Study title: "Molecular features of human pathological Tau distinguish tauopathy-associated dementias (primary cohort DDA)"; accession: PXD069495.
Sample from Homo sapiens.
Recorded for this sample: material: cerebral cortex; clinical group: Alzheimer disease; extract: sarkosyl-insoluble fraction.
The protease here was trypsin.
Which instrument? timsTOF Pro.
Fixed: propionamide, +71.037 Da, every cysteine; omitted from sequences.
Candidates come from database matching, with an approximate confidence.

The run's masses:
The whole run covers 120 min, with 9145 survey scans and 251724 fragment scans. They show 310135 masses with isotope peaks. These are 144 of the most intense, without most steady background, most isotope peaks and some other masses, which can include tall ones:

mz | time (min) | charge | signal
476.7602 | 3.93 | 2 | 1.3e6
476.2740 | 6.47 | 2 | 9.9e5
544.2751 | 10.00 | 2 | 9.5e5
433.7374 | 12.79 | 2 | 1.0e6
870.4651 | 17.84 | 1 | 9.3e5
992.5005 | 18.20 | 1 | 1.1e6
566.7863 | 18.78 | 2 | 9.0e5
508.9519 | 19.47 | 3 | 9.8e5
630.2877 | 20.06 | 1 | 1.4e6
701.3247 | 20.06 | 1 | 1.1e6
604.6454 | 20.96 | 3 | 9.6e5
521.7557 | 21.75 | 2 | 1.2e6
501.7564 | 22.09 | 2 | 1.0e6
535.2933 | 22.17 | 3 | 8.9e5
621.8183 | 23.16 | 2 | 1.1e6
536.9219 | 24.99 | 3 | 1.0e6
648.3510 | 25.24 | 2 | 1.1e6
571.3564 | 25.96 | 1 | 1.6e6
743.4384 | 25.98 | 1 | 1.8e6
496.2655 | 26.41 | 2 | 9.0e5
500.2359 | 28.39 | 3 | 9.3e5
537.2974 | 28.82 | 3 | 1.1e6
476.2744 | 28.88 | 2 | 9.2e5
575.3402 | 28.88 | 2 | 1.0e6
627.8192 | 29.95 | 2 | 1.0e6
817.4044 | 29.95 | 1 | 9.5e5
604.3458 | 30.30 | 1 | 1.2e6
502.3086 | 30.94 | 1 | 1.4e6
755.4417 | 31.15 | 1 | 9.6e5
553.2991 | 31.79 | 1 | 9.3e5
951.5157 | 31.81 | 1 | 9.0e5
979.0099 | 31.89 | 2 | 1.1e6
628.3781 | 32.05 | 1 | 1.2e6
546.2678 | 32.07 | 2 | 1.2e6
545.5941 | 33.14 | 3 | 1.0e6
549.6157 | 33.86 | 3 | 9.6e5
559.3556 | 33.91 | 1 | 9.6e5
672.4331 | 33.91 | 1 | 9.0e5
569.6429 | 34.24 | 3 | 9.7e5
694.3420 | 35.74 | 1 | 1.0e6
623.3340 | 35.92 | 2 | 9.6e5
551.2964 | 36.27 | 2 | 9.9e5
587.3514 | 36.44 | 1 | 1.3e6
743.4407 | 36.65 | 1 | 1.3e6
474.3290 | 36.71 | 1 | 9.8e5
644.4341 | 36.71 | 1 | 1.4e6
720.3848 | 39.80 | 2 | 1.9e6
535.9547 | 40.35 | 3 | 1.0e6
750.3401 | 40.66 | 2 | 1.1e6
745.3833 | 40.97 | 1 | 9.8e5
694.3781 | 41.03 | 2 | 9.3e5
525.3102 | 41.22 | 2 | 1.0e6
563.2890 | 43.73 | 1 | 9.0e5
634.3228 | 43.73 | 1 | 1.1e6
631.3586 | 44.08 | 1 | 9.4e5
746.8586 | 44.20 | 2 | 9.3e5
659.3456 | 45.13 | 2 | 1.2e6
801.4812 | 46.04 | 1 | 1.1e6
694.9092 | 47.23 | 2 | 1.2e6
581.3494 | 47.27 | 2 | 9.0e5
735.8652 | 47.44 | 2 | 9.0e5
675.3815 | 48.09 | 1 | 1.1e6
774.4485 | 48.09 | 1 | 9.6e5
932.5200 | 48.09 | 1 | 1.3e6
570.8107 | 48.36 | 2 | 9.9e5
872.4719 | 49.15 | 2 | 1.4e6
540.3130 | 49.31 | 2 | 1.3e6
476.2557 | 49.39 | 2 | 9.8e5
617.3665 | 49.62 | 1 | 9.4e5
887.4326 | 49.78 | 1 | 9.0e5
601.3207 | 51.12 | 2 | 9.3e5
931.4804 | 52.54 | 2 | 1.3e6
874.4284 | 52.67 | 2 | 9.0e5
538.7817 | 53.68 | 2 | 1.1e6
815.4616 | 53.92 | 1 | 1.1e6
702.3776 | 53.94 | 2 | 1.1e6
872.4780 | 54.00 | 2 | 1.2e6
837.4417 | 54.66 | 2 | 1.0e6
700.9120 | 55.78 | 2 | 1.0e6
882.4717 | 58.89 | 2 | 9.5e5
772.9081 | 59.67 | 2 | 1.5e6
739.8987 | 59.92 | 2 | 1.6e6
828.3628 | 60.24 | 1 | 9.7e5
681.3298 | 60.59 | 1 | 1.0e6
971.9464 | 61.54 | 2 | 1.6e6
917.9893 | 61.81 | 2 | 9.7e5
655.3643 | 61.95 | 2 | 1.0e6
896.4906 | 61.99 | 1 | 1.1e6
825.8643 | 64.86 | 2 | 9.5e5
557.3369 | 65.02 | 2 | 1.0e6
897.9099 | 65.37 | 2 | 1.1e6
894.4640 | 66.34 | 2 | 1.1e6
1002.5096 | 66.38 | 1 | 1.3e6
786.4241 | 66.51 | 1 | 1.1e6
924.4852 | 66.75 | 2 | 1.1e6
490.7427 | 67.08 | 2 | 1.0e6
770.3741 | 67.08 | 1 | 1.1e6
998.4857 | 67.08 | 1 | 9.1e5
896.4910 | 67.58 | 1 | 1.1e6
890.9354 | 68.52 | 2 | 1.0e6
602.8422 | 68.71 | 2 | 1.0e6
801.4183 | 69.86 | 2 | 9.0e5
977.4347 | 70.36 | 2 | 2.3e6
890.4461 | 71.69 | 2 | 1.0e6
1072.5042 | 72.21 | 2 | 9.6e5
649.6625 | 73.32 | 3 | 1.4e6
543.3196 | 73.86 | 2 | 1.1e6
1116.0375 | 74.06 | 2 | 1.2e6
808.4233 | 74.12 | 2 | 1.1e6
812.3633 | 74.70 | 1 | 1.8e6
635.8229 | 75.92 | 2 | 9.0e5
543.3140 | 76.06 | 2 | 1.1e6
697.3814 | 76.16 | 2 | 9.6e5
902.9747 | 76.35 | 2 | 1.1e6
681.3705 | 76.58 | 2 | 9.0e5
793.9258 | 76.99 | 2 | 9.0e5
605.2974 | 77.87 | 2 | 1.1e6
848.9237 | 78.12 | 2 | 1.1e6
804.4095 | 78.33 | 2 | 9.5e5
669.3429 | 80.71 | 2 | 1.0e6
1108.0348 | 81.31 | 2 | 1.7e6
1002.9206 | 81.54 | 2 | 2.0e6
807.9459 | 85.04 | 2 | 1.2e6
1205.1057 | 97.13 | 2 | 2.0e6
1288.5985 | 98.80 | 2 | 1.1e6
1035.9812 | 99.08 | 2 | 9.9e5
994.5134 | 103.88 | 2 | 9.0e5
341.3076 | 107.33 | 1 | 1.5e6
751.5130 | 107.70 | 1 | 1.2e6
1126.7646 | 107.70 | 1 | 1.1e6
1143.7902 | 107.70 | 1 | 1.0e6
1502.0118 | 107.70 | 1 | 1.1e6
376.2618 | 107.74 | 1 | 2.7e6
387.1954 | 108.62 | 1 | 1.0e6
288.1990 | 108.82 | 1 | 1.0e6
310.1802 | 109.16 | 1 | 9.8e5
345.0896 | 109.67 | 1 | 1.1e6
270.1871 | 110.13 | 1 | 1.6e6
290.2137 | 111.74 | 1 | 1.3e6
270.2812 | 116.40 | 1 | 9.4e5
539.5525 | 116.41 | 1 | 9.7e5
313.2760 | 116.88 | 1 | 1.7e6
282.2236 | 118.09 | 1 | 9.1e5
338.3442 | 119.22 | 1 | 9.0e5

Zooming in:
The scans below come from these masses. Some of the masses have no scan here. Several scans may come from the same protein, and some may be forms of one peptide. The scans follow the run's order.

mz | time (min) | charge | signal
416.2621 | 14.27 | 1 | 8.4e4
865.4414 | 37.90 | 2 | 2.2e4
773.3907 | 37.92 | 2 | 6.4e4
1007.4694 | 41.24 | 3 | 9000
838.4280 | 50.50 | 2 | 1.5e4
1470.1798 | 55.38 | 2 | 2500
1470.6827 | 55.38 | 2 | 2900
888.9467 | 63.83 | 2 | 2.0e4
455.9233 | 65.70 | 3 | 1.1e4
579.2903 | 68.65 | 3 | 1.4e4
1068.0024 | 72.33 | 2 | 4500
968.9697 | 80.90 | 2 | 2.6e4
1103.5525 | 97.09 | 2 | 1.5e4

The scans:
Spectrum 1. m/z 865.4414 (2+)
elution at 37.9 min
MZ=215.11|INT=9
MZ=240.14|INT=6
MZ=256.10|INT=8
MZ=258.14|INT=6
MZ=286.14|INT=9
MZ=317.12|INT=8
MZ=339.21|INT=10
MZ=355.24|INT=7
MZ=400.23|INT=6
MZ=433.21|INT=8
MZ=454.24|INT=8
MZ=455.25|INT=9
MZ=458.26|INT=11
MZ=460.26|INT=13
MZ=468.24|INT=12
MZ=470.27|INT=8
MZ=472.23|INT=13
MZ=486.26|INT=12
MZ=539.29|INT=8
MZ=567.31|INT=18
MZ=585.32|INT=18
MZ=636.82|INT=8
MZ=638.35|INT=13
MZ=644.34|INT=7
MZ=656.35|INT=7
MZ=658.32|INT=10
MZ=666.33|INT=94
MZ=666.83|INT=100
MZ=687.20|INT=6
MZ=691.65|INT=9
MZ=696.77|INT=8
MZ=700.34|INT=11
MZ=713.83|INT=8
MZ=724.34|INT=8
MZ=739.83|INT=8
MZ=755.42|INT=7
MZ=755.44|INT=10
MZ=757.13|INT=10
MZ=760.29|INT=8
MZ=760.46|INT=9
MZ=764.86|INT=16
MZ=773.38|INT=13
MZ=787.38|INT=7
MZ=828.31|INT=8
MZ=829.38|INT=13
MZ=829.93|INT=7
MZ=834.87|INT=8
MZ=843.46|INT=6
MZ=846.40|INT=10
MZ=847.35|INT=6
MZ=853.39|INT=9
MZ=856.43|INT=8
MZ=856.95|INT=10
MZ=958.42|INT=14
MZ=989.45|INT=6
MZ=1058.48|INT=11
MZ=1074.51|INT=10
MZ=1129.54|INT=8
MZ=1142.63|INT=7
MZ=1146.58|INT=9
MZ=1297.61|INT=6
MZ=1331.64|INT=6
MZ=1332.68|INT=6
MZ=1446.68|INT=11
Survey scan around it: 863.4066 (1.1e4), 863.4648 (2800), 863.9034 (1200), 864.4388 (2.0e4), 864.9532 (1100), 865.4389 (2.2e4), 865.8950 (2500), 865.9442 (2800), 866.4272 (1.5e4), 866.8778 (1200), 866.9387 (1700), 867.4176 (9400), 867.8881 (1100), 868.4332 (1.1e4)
Top candidate: AIVDSVAVEEQERER, 0.99
Protein: Protein EFR3 homolog B (EFR3B, Q9Y2G0)
Peak identities: {"y11++ isotope": 666.83, "y11++": 666.33, "b6-H2O+": 567.31, "b6+": 585.32, "y13-NH3++": 764.86, "y7-NH3+": 958.42, "y3+": 460.26, "b7-H2O+": 638.35, "y6-NH3+": 829.38, "y13++": 773.38, "b5-H2O+": 468.24, "b5+": 486.26, "y12+": 1446.68, "a5+": 458.26, "y5-NH3+": 700.34, "y6+": 846.40, "y8+": 1074.51, "parent-H2O++": 856.43, "y14++": 829.93, "b7+": 656.35, "b8+": 755.42, "int SVA": 258.14, "y11+": 1331.64}

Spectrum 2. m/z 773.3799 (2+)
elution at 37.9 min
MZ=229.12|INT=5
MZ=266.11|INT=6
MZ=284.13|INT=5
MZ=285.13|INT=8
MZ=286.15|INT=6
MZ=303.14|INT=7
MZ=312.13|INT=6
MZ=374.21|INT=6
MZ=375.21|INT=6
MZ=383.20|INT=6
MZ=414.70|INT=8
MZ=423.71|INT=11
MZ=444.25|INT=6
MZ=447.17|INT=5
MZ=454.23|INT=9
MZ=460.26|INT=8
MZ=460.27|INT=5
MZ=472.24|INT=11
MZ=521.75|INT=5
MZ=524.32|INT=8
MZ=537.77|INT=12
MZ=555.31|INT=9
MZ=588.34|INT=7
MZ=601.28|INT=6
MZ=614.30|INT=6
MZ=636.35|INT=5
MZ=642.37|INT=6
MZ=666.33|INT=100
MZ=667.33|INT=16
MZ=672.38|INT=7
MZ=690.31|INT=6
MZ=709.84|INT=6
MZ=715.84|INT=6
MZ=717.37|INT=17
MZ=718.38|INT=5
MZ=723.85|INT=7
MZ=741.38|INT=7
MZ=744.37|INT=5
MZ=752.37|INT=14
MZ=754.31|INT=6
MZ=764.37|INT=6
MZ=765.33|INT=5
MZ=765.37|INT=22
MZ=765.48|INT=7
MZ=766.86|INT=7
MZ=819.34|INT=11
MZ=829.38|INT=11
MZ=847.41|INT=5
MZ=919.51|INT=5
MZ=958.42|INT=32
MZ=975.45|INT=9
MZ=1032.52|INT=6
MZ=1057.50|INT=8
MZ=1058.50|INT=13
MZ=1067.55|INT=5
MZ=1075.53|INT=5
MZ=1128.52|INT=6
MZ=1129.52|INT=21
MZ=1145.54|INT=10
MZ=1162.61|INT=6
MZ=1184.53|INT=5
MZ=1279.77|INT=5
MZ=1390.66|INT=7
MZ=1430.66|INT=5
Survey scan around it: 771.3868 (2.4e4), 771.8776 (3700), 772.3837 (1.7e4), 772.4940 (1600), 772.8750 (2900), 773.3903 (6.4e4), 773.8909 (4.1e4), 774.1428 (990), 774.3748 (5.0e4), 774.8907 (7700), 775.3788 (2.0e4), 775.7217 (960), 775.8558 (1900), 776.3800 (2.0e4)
Against scan 1, the neutral mass is about 184.12 Da lighter. Recurring here: that scan's y3+ and y11++. Moved by the same mass: that scan's b7+ to 472.24 (b5+ here).
Top candidate: VDSVAVEEQERER, 0.99
Protein: Protein EFR3 homolog B (EFR3B, Q9Y2G0)
Peak identities: {"y11++": 666.33, "y7-NH3+": 958.42, "y5+": 717.37, "y8++": 537.77, "y6++": 423.71, "b8+": 829.38, "b5+": 472.24, "y9+": 1145.54, "b5-H2O+": 454.23, "y7+": 975.45, "y6-H2O++": 414.70, "y8-NH3+": 1057.50, "y3+": 460.26, "y12++": 723.85, "y9-NH3+": 1128.52, "parent-H2O++": 764.37, "y2-H2O+": 286.15, "b4-H2O+": 383.20, "y10-NH3++": 614.30, "int VE": 229.12}

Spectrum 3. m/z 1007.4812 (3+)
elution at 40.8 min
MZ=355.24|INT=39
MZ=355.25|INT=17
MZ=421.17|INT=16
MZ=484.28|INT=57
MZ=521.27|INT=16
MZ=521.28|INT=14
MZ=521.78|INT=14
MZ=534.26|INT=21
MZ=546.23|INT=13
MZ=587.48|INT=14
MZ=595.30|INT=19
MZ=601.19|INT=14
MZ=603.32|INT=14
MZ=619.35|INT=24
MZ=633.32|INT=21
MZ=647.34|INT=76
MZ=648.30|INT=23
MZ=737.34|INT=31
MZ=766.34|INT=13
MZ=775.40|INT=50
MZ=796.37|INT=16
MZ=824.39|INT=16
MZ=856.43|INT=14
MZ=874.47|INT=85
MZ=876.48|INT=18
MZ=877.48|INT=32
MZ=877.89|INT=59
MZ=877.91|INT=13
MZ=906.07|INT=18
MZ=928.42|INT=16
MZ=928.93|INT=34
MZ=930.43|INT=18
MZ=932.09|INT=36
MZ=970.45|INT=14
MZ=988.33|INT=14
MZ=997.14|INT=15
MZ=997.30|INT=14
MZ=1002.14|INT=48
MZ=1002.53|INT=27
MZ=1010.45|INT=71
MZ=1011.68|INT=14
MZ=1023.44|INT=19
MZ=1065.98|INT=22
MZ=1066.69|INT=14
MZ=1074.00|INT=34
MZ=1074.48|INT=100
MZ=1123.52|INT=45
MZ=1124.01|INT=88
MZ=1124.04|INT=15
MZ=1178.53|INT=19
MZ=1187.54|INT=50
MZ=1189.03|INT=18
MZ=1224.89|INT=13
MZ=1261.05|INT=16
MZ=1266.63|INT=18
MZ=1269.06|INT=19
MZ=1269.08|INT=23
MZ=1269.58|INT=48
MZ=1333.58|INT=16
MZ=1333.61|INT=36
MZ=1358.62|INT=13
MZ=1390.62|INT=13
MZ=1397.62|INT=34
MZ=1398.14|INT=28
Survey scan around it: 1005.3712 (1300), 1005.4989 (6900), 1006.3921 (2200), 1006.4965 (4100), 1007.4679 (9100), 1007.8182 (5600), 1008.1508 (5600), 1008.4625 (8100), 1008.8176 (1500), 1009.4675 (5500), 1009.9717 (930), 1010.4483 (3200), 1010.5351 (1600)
Top candidate: ILQEYQVQYTPQGDSDN[Deamidated]GKENQTVHK, 0.45; or ILQEYQVQYTPQGDSDNGKEN[Deamidated]QTVHK, 0.10; or ILQEYQVQYTPQGDSDNGKENQ[Deamidated]TVHK, 0.10
Protein: Glutaminase kidney isoform, mitochondrial (GLS, O94925), if the peptide is right
Peak identities, taking the likeliest candidate: {"b19-H2O++": 1074.48, "b7+": 874.47, "b5+": 647.34, "y16++": 877.89, "b4+": 484.28, "b6+": 775.40, "y21++": 1187.54, "b22++ isotope": 1269.58, "y20++": 1123.52, "b3+": 355.24, "y24+++": 932.09, "y23++": 1333.61, "y19++": 1074.00, "y17++ isotope": 928.93, "y24++": 1397.62, "b8+": 1002.53, "b22++": 1269.08, "int LQEY": 534.26, "y21-H2O++": 1178.53, "b10+": 1266.63, "int QEY": 421.17, "y17++": 928.42}

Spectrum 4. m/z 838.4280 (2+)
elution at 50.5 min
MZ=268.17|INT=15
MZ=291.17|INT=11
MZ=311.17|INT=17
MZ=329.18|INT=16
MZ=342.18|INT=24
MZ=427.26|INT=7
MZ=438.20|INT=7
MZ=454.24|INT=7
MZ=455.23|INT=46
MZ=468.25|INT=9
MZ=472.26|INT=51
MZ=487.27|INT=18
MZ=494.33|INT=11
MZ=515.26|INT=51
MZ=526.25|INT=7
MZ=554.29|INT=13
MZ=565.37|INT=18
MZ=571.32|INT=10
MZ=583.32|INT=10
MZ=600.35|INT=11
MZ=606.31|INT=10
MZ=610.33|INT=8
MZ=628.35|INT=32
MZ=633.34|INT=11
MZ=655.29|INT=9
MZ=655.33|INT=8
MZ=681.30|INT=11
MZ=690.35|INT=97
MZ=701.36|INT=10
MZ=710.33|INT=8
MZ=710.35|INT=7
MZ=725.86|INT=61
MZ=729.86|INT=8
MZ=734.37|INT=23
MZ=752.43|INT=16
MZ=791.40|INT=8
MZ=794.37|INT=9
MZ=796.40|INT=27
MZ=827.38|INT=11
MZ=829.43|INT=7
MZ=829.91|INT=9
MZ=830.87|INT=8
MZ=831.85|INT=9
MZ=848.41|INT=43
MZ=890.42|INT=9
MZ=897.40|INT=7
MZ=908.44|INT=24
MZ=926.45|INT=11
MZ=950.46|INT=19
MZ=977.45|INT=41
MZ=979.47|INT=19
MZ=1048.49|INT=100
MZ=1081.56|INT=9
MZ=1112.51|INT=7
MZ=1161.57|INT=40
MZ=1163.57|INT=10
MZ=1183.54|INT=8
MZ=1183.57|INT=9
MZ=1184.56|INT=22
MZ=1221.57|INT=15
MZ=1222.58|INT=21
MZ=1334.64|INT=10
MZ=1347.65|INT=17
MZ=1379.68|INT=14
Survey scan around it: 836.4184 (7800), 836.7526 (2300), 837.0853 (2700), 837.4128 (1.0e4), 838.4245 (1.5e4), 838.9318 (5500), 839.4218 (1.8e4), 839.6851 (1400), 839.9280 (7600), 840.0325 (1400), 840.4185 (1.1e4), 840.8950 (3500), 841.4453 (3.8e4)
Top candidate: LSQWIAENQDSLGSK, 0.99
Protein: Mannose-6-phosphate isomerase (MPI, P34949)
Peak identities: {"y10+": 1048.49, "b4+": 515.26, "y8+": 848.41, "y9+": 977.45, "y11+": 1161.57, "b5+": 628.35, "y7+": 734.37, "a4+": 487.27, "y12+": 1347.65, "b3-H2O+": 311.17, "b3+": 329.18, "y3+": 291.17, "a5+": 600.35, "y6+": 606.31, "parent-NH3++": 829.91, "b5-H2O+": 610.33}

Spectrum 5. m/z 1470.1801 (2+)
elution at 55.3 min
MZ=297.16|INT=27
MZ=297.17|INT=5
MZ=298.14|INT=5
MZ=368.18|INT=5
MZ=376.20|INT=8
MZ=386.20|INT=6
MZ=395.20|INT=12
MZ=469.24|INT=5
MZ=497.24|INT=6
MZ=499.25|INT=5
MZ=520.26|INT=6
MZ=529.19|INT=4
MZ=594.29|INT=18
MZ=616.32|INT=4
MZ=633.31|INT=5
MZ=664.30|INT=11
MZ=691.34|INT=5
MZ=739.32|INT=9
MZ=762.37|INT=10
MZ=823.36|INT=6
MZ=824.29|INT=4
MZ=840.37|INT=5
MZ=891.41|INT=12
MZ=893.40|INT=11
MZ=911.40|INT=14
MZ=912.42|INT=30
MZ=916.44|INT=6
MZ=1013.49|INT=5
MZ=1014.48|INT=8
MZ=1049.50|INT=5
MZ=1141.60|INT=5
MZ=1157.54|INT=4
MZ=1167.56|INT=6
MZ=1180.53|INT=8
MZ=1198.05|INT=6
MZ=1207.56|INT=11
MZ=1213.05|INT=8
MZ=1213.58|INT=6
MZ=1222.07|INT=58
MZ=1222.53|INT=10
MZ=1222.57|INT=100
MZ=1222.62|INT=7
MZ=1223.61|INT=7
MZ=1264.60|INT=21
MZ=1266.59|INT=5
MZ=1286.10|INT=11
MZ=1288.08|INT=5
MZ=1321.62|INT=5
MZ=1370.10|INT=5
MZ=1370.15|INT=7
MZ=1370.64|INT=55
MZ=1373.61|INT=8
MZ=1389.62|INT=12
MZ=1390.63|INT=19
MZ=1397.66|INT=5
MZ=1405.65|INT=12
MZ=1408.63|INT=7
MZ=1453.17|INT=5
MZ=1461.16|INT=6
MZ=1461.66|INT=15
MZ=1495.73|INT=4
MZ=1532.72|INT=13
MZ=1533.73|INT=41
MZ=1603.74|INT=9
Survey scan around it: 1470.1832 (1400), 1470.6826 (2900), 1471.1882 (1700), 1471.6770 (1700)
Top candidate: [Acetyl]-SAPAQPPAEGTEGTAPGGGPPGPPPNMTSNR, 0.99
Protein: Vesicle-associated membrane protein 1 (VAMP1, P23763)
Peak identities: {"y26++ isotope": 1222.57, "y26++": 1222.07, "int PAQ": 297.16, "y12+": 1264.60, "b15-NH3+": 1390.63, "b6+": 594.29, "parent-NH3++": 1461.66, "y16+": 1532.72, "y30++": 1405.65, "b9+": 891.41, "b15-H2O+": 1389.62, "y27++": 1286.10, "b8+": 762.37, "y17+": 1603.74, "y3+": 376.20, "y26-H2O++": 1213.05, "y29++": 1370.15, "parent-H2O++": 1461.16, "y11+": 1167.56, "y8+": 916.44, "b5+": 497.24, "y26-NH3++": 1213.58, "b11+": 1049.50, "a5+": 469.24, "y9+": 1013.49, "b7+": 691.34, "b3+": 298.14, "y13+": 1321.62}

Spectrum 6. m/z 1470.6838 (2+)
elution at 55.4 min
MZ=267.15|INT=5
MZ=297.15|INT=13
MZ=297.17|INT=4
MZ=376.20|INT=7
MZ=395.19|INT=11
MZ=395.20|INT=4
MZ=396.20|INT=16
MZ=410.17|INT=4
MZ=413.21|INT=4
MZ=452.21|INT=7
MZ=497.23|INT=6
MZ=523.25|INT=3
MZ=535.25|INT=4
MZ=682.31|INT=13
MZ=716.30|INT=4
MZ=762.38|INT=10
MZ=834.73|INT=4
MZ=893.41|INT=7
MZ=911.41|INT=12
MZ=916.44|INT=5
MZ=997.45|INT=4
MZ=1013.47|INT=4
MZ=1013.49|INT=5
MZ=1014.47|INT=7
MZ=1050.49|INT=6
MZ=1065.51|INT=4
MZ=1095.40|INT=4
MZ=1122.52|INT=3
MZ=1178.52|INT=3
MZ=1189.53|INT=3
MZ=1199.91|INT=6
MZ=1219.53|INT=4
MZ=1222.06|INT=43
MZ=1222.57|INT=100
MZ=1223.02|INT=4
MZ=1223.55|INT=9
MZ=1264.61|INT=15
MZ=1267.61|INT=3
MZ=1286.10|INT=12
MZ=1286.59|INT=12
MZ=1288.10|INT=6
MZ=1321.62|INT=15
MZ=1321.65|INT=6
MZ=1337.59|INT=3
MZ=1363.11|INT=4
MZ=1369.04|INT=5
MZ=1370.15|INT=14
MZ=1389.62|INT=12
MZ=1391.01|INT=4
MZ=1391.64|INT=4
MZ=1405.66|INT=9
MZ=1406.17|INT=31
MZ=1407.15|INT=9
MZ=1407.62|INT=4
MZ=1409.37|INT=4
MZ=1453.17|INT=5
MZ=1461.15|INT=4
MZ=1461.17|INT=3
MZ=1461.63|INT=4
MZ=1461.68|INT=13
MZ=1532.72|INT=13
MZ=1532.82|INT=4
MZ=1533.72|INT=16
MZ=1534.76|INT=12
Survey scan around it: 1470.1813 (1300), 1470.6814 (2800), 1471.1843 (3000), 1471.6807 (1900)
Top candidate: [Carbamyl]-SAPAQPPAEGTEGTAPGGGPPGPPPNMTSNR, 0.35
Protein: Vesicle-associated membrane protein 1 (VAMP1, P23763), if the peptide is right
Peak identities: {"y26++ isotope": 1222.57, "y26++": 1222.06, "y16+ isotope": 1533.72, "y12+": 1264.61, "y13+": 1321.62, "y29++": 1370.15, "y16+": 1532.72, "parent-H2O++": 1461.68, "int PAQ": 297.15, "y27++": 1286.10, "int PPAE": 395.19, "y30++": 1405.66, "y3+": 376.20, "int PPAEG": 452.21, "b11+": 1050.49, "y8+": 916.44, "y9+": 1013.47, "b13-NH3+": 1219.53, "b14+": 1337.59}

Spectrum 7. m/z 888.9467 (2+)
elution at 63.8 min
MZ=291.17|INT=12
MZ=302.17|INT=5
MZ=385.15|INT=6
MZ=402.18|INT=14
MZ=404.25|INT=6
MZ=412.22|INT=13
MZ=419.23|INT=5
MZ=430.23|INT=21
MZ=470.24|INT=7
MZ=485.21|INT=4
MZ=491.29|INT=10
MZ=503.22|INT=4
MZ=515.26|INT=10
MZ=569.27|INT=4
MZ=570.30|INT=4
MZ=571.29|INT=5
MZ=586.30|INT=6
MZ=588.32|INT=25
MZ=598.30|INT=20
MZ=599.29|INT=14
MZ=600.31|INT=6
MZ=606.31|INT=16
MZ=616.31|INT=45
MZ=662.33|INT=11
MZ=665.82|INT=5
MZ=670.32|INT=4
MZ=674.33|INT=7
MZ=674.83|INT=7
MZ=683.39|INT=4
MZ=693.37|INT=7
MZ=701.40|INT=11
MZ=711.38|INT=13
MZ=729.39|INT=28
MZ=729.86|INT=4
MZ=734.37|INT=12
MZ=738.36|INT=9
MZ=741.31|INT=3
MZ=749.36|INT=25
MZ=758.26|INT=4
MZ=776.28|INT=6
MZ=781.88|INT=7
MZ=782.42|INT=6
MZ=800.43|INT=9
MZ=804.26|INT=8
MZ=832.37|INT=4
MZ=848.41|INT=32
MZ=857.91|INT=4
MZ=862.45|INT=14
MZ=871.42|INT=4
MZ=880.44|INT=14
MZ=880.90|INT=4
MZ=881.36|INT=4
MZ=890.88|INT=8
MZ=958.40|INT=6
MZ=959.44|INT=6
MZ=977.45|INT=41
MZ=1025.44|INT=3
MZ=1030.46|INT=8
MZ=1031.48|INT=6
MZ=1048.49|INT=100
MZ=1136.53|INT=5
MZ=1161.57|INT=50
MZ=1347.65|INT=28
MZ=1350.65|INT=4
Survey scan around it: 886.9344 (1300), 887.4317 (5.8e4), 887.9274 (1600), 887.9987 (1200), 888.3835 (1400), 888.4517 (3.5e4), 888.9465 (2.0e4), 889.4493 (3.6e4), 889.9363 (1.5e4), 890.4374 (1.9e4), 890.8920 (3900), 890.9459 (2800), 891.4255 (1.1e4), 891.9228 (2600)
Compared with scan 4, this peptide measures about 101.04 Da heavier. Shared peaks include that scan's y3+, y6+, y7+, y8+, y9+, y10+, y11+ and y12+. Moved by the same mass: scan 4's b3+ to 430.23 (b4+ here), b4+ to 616.31 (b5+ here), b5+ to 729.39 (b6+ here).
Top candidate: TLSQWIAENQDSLGSK, 0.99
Protein: Mannose-6-phosphate isomerase (MPI, P34949)
Peak identities: {"y10+": 1048.49, "y11+": 1161.57, "b5+": 616.31, "y9+": 977.45, "y8+": 848.41, "b6+": 729.39, "y12+": 1347.65, "a5+": 588.32, "b4+": 430.23, "b5-H2O+": 598.30, "y6+": 606.31, "parent-NH3++": 880.44, "int SQW": 402.18, "b5-NH3+": 599.29, "b4-H2O+": 412.22, "b6-H2O+": 711.38, "y3+": 291.17, "y7+": 734.37, "a6+": 701.40, "int LSQW": 515.26, "y5+": 491.29, "b7+": 800.43, "y13++": 738.36, "y12++ isotope": 674.83, "y12++": 674.33, "y14++": 781.88, "y9-H2O+": 959.44, "y10-NH3+": 1031.48, "b7-H2O+": 782.42, "y4+": 404.25, "y12-NH3++": 665.82, "b3+": 302.17}

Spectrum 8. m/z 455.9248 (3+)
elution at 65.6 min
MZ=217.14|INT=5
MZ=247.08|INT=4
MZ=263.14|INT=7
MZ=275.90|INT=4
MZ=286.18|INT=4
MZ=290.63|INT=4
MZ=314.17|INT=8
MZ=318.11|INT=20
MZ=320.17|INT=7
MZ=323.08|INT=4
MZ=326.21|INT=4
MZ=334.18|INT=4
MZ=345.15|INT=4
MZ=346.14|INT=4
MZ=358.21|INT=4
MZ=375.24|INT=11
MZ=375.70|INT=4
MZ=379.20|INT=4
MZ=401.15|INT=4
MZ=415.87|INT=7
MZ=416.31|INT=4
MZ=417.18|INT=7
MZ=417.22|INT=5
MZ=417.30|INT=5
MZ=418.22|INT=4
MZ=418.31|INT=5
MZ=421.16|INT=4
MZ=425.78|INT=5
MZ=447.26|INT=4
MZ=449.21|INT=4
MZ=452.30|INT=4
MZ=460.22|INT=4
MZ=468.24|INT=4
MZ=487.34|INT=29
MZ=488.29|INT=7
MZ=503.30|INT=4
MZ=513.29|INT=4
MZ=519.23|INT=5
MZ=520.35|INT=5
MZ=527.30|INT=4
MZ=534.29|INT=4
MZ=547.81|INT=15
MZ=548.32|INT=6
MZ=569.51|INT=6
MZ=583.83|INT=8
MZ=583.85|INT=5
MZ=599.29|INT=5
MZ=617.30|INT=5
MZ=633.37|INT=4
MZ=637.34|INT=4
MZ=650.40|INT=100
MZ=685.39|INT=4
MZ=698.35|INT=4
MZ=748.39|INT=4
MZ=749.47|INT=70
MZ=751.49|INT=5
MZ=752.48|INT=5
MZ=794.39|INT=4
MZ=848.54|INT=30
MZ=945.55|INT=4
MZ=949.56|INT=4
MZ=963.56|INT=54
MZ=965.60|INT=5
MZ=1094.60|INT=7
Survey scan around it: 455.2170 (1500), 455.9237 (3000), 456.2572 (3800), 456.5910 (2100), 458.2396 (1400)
Top candidate: VTAMDVVYALKR, 0.99
Protein: Histone H4 (H4C1, P62805)
Peak identities: {"y5+": 650.40, "y6+": 749.47, "y8+": 963.56, "y7+": 848.54, "y4+": 487.34, "int AMD": 318.11, "y9++": 547.81, "y6++": 375.24, "int DVV": 314.17, "y9+": 1094.60, "int VY": 263.14, "int AMDV": 417.18, "b6-H2O+": 599.29, "b6+": 617.30, "y5-NH3+": 633.37, "int VYA": 334.18, "y8-H2O+": 945.55, "int MDV": 346.14, "b7-H2O+": 698.35}

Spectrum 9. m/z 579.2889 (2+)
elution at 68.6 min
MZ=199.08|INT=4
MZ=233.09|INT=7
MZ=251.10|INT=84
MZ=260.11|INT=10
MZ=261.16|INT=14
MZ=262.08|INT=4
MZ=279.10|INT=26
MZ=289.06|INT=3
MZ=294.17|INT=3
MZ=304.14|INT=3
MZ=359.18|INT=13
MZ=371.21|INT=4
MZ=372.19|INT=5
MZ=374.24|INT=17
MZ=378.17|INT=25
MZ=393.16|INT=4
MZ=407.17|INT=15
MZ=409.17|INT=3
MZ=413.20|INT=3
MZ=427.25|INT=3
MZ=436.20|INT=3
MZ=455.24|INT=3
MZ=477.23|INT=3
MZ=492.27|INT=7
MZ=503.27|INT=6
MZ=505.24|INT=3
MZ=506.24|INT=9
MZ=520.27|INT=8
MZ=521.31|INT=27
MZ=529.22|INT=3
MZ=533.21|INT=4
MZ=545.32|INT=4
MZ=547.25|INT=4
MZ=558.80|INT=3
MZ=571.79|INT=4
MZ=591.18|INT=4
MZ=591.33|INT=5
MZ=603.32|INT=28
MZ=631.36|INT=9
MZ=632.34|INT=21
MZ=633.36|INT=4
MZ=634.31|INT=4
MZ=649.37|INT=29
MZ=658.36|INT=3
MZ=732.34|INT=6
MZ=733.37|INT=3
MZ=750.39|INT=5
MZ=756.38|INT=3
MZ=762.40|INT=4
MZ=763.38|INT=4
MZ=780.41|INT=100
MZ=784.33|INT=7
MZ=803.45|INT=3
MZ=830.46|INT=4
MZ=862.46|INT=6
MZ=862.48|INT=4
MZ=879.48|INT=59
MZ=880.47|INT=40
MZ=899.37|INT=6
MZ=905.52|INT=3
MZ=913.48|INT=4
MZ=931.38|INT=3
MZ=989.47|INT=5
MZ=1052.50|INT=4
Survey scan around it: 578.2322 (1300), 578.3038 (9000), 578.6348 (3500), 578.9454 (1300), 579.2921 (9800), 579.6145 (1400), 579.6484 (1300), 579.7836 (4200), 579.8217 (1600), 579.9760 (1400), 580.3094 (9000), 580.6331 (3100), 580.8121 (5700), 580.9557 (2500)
Top candidate: DYVMQFLNK, 0.99
Protein: Glutaminase kidney isoform, mitochondrial (GLS, O94925)
Peak identities: {"y6+": 780.41, "a2+": 251.10, "y7+": 879.48, "y5+": 649.37, "y4+": 521.31, "b2+": 279.10, "b3+": 378.17, "y5-NH3+": 632.34, "y3+": 374.24, "int MQF": 407.17, "y2+": 261.16, "int VMQ": 359.18, "int VMQF": 506.24, "b6+": 784.33, "y7-NH3+": 862.46, "y6-NH3+": 763.38}

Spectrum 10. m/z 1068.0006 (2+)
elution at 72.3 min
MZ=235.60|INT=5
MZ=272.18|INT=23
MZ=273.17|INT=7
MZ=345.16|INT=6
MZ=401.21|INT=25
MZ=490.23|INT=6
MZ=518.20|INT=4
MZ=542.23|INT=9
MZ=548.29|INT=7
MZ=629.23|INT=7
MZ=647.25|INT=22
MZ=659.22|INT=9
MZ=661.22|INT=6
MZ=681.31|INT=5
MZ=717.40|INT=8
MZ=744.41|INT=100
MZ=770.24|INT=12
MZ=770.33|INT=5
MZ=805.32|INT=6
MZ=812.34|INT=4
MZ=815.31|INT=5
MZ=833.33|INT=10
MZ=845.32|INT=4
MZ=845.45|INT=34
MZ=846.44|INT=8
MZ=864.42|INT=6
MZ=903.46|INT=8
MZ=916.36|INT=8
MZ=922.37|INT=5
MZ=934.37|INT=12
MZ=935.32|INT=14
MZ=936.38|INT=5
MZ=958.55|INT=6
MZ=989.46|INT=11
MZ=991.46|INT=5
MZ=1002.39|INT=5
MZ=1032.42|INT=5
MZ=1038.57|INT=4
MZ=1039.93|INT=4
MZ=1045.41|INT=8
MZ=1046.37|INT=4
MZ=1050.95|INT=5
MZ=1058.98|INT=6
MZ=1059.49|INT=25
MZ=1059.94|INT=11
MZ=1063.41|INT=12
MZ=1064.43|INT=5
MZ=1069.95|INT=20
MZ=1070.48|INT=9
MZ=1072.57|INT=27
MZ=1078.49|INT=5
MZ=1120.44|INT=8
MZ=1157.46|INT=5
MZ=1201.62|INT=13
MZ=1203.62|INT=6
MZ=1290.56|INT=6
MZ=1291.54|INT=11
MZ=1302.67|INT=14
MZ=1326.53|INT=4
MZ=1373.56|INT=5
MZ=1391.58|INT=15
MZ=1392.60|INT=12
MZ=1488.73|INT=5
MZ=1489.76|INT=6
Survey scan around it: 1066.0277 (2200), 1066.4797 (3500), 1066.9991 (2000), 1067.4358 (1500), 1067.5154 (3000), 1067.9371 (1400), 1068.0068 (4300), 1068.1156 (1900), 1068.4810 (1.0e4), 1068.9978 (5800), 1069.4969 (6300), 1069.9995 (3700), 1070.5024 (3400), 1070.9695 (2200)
Top candidate: TGQGCEWTEGGITPVFEPR, 0.99
Protein: Sedoheptulokinase (SHPK, Q9UHJ6)
Peak identities: {"y6+": 744.41, "y7+": 845.45, "y10+": 1072.57, "y3+": 401.21, "parent-NH3++": 1059.49, "y2+": 272.18, "b6+": 647.25, "b13+": 1391.58, "y12+": 1302.67, "y11+": 1201.62, "b9+": 1063.41, "b8+": 934.37, "b7+": 833.33, "b8-H2O+": 916.36, "b9-H2O+": 1045.41, "b10+": 1120.44, "y4+": 548.29, "b6-H2O+": 629.23, "parent-H2O++": 1058.98, "b12+": 1290.56, "y8+": 958.55, "b13-H2O+": 1373.56, "b7-H2O+": 815.31, "y13+": 1488.73, "b5+": 518.20, "b9-NH3+": 1046.37}

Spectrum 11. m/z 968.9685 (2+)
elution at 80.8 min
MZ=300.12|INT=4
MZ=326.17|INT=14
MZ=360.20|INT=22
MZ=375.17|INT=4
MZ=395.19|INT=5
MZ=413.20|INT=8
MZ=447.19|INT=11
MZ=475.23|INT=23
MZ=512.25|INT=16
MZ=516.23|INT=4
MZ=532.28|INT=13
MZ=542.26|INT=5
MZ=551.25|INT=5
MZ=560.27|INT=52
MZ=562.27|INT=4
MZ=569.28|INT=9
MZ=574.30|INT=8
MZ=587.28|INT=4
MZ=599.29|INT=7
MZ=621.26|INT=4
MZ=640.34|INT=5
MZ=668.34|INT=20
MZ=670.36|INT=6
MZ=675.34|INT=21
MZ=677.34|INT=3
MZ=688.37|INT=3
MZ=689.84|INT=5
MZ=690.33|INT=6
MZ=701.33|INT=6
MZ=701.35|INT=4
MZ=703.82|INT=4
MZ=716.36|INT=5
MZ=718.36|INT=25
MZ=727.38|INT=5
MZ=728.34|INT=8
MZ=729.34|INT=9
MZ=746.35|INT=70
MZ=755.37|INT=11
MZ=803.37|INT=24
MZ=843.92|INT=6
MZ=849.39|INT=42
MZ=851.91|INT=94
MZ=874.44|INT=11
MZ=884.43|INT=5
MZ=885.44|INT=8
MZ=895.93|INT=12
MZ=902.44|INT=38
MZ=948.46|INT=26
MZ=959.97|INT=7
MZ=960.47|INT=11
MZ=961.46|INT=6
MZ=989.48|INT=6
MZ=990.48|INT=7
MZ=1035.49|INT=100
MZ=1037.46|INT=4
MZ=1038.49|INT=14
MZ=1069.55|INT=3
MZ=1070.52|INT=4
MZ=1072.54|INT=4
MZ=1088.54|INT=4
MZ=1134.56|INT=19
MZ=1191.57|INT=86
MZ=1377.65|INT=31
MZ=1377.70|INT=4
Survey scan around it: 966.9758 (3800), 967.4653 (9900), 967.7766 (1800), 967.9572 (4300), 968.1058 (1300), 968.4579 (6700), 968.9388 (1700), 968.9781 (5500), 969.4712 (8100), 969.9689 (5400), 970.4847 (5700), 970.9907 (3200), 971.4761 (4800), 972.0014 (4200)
Top candidate: FSPDLWGVSVCTVDGQR, 0.99
Protein: Glutaminase kidney isoform, mitochondrial (GLS, O94925)
Peak identities: {"y9+": 1035.49, "y15++": 851.91, "y11+": 1191.57, "b6+": 746.35, "b5+": 560.27, "y7+": 849.39, "b8+": 902.44, "y12+": 1377.65, "y8+": 948.46, "a6+": 718.36, "b7+": 803.37, "y4+": 475.23, "y3+": 360.20, "y6+": 675.34, "int PDLWGV": 668.34, "y10+": 1134.56, "int PDLW": 512.25, "int PDL": 326.17, "a5+": 532.28, "parent-H2O++ isotope": 960.47, "b4+": 447.19, "a8+": 874.44, "int SPDL": 413.20, "b6-H2O+": 728.34, "y5+": 574.30, "parent-H2O++": 959.97, "b9+ isotope": 990.48, "b9+": 989.48, "b5-H2O+": 542.26, "b8-H2O+": 884.43, "b10-H2O+": 1070.52, "b10+": 1088.54, "y11-H2O++": 587.28}

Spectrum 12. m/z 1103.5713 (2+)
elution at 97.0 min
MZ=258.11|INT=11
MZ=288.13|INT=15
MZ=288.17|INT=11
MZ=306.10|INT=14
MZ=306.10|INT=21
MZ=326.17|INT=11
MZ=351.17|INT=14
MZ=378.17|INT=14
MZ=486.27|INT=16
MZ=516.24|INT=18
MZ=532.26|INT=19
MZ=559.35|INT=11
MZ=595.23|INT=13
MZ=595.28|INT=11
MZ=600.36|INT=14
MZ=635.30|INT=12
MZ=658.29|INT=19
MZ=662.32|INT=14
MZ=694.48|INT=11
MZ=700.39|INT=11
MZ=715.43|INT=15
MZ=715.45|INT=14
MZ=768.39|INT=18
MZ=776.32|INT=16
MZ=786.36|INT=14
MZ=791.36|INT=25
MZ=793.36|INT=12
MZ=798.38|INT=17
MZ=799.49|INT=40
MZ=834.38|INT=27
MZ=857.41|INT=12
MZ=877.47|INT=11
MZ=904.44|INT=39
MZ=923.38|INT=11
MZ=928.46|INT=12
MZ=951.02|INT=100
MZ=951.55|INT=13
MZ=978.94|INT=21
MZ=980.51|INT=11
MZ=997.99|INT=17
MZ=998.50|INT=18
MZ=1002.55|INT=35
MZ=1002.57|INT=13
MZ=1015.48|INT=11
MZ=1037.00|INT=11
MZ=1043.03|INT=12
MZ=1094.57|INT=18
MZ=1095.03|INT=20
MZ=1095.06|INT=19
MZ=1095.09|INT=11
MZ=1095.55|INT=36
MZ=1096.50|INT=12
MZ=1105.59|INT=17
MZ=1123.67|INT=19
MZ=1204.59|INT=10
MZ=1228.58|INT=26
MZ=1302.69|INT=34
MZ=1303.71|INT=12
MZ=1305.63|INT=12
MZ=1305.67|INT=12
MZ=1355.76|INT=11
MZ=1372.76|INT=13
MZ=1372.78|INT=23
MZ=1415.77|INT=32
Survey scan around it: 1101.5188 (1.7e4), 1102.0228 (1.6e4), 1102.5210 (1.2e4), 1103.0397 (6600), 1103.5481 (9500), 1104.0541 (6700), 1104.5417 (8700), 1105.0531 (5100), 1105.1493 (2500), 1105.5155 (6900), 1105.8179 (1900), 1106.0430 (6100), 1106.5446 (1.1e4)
Top candidate: MCPIFQISNVTGENLDLLK, 0.90
Protein: GTP-binding protein 1 (GTPBP1, O00178)
Peak identities: {"y17++": 951.02, "b7+": 904.44, "parent-NH3++ isotope": 1095.55, "y9+": 1002.55, "y12+": 1302.69, "y13+": 1415.77, "b6+": 791.36, "parent-NH3++": 1095.06, "parent-H2O++": 1094.57, "int PIFQ": 486.27, "y6+": 715.43, "b2+": 306.10, "b11+": 1305.63, "b10+": 1204.59}

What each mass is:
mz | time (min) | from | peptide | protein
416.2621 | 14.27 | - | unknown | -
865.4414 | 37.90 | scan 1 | AIVDSVAVEEQERER | EFR3B
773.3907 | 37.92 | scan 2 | VDSVAVEEQERER | EFR3B
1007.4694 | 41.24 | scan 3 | ILQEYQVQYTPQGDSDN[Deamidated]GKENQTVHK (only a guess) | GLS, if the peptide is right
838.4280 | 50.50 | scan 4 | LSQWIAENQDSLGSK | MPI
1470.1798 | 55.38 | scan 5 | [Acetyl]-SAPAQPPAEGTEGTAPGGGPPGPPPNMTSNR | VAMP1
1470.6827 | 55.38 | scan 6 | [Carbamyl]-SAPAQPPAEGTEGTAPGGGPPGPPPNMTSNR (only a guess) | VAMP1, if the peptide is right
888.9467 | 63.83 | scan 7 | TLSQWIAENQDSLGSK | MPI
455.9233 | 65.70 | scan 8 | VTAMDVVYALKR | H4C1
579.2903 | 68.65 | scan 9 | DYVMQFLNK | GLS
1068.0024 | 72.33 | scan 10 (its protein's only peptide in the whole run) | TGQGCEWTEGGITPVFEPR | SHPK (rests on one peptide)
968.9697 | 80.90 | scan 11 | FSPDLWGVSVCTVDGQR | GLS
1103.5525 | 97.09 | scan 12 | MCPIFQISNVTGENLDLLK | GTPBP1

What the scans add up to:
- Scans 1 and 2: 2 peptides of Protein EFR3 homolog B (EFR3B, Q9Y2G0). These scans cover residues 729-743 of its 817 residues.
- Scans 4 and 7: 2 peptides of Mannose-6-phosphate isomerase (MPI, P34949). These scans cover residues 70-85 of its 423 residues.
- Scans 9 and 11: 2 peptides of Glutaminase kidney isoform, mitochondrial (GLS, O94925). These scans cover residues 256-272 and 356-364 of its 669 residues. Scan 3 may belong here too.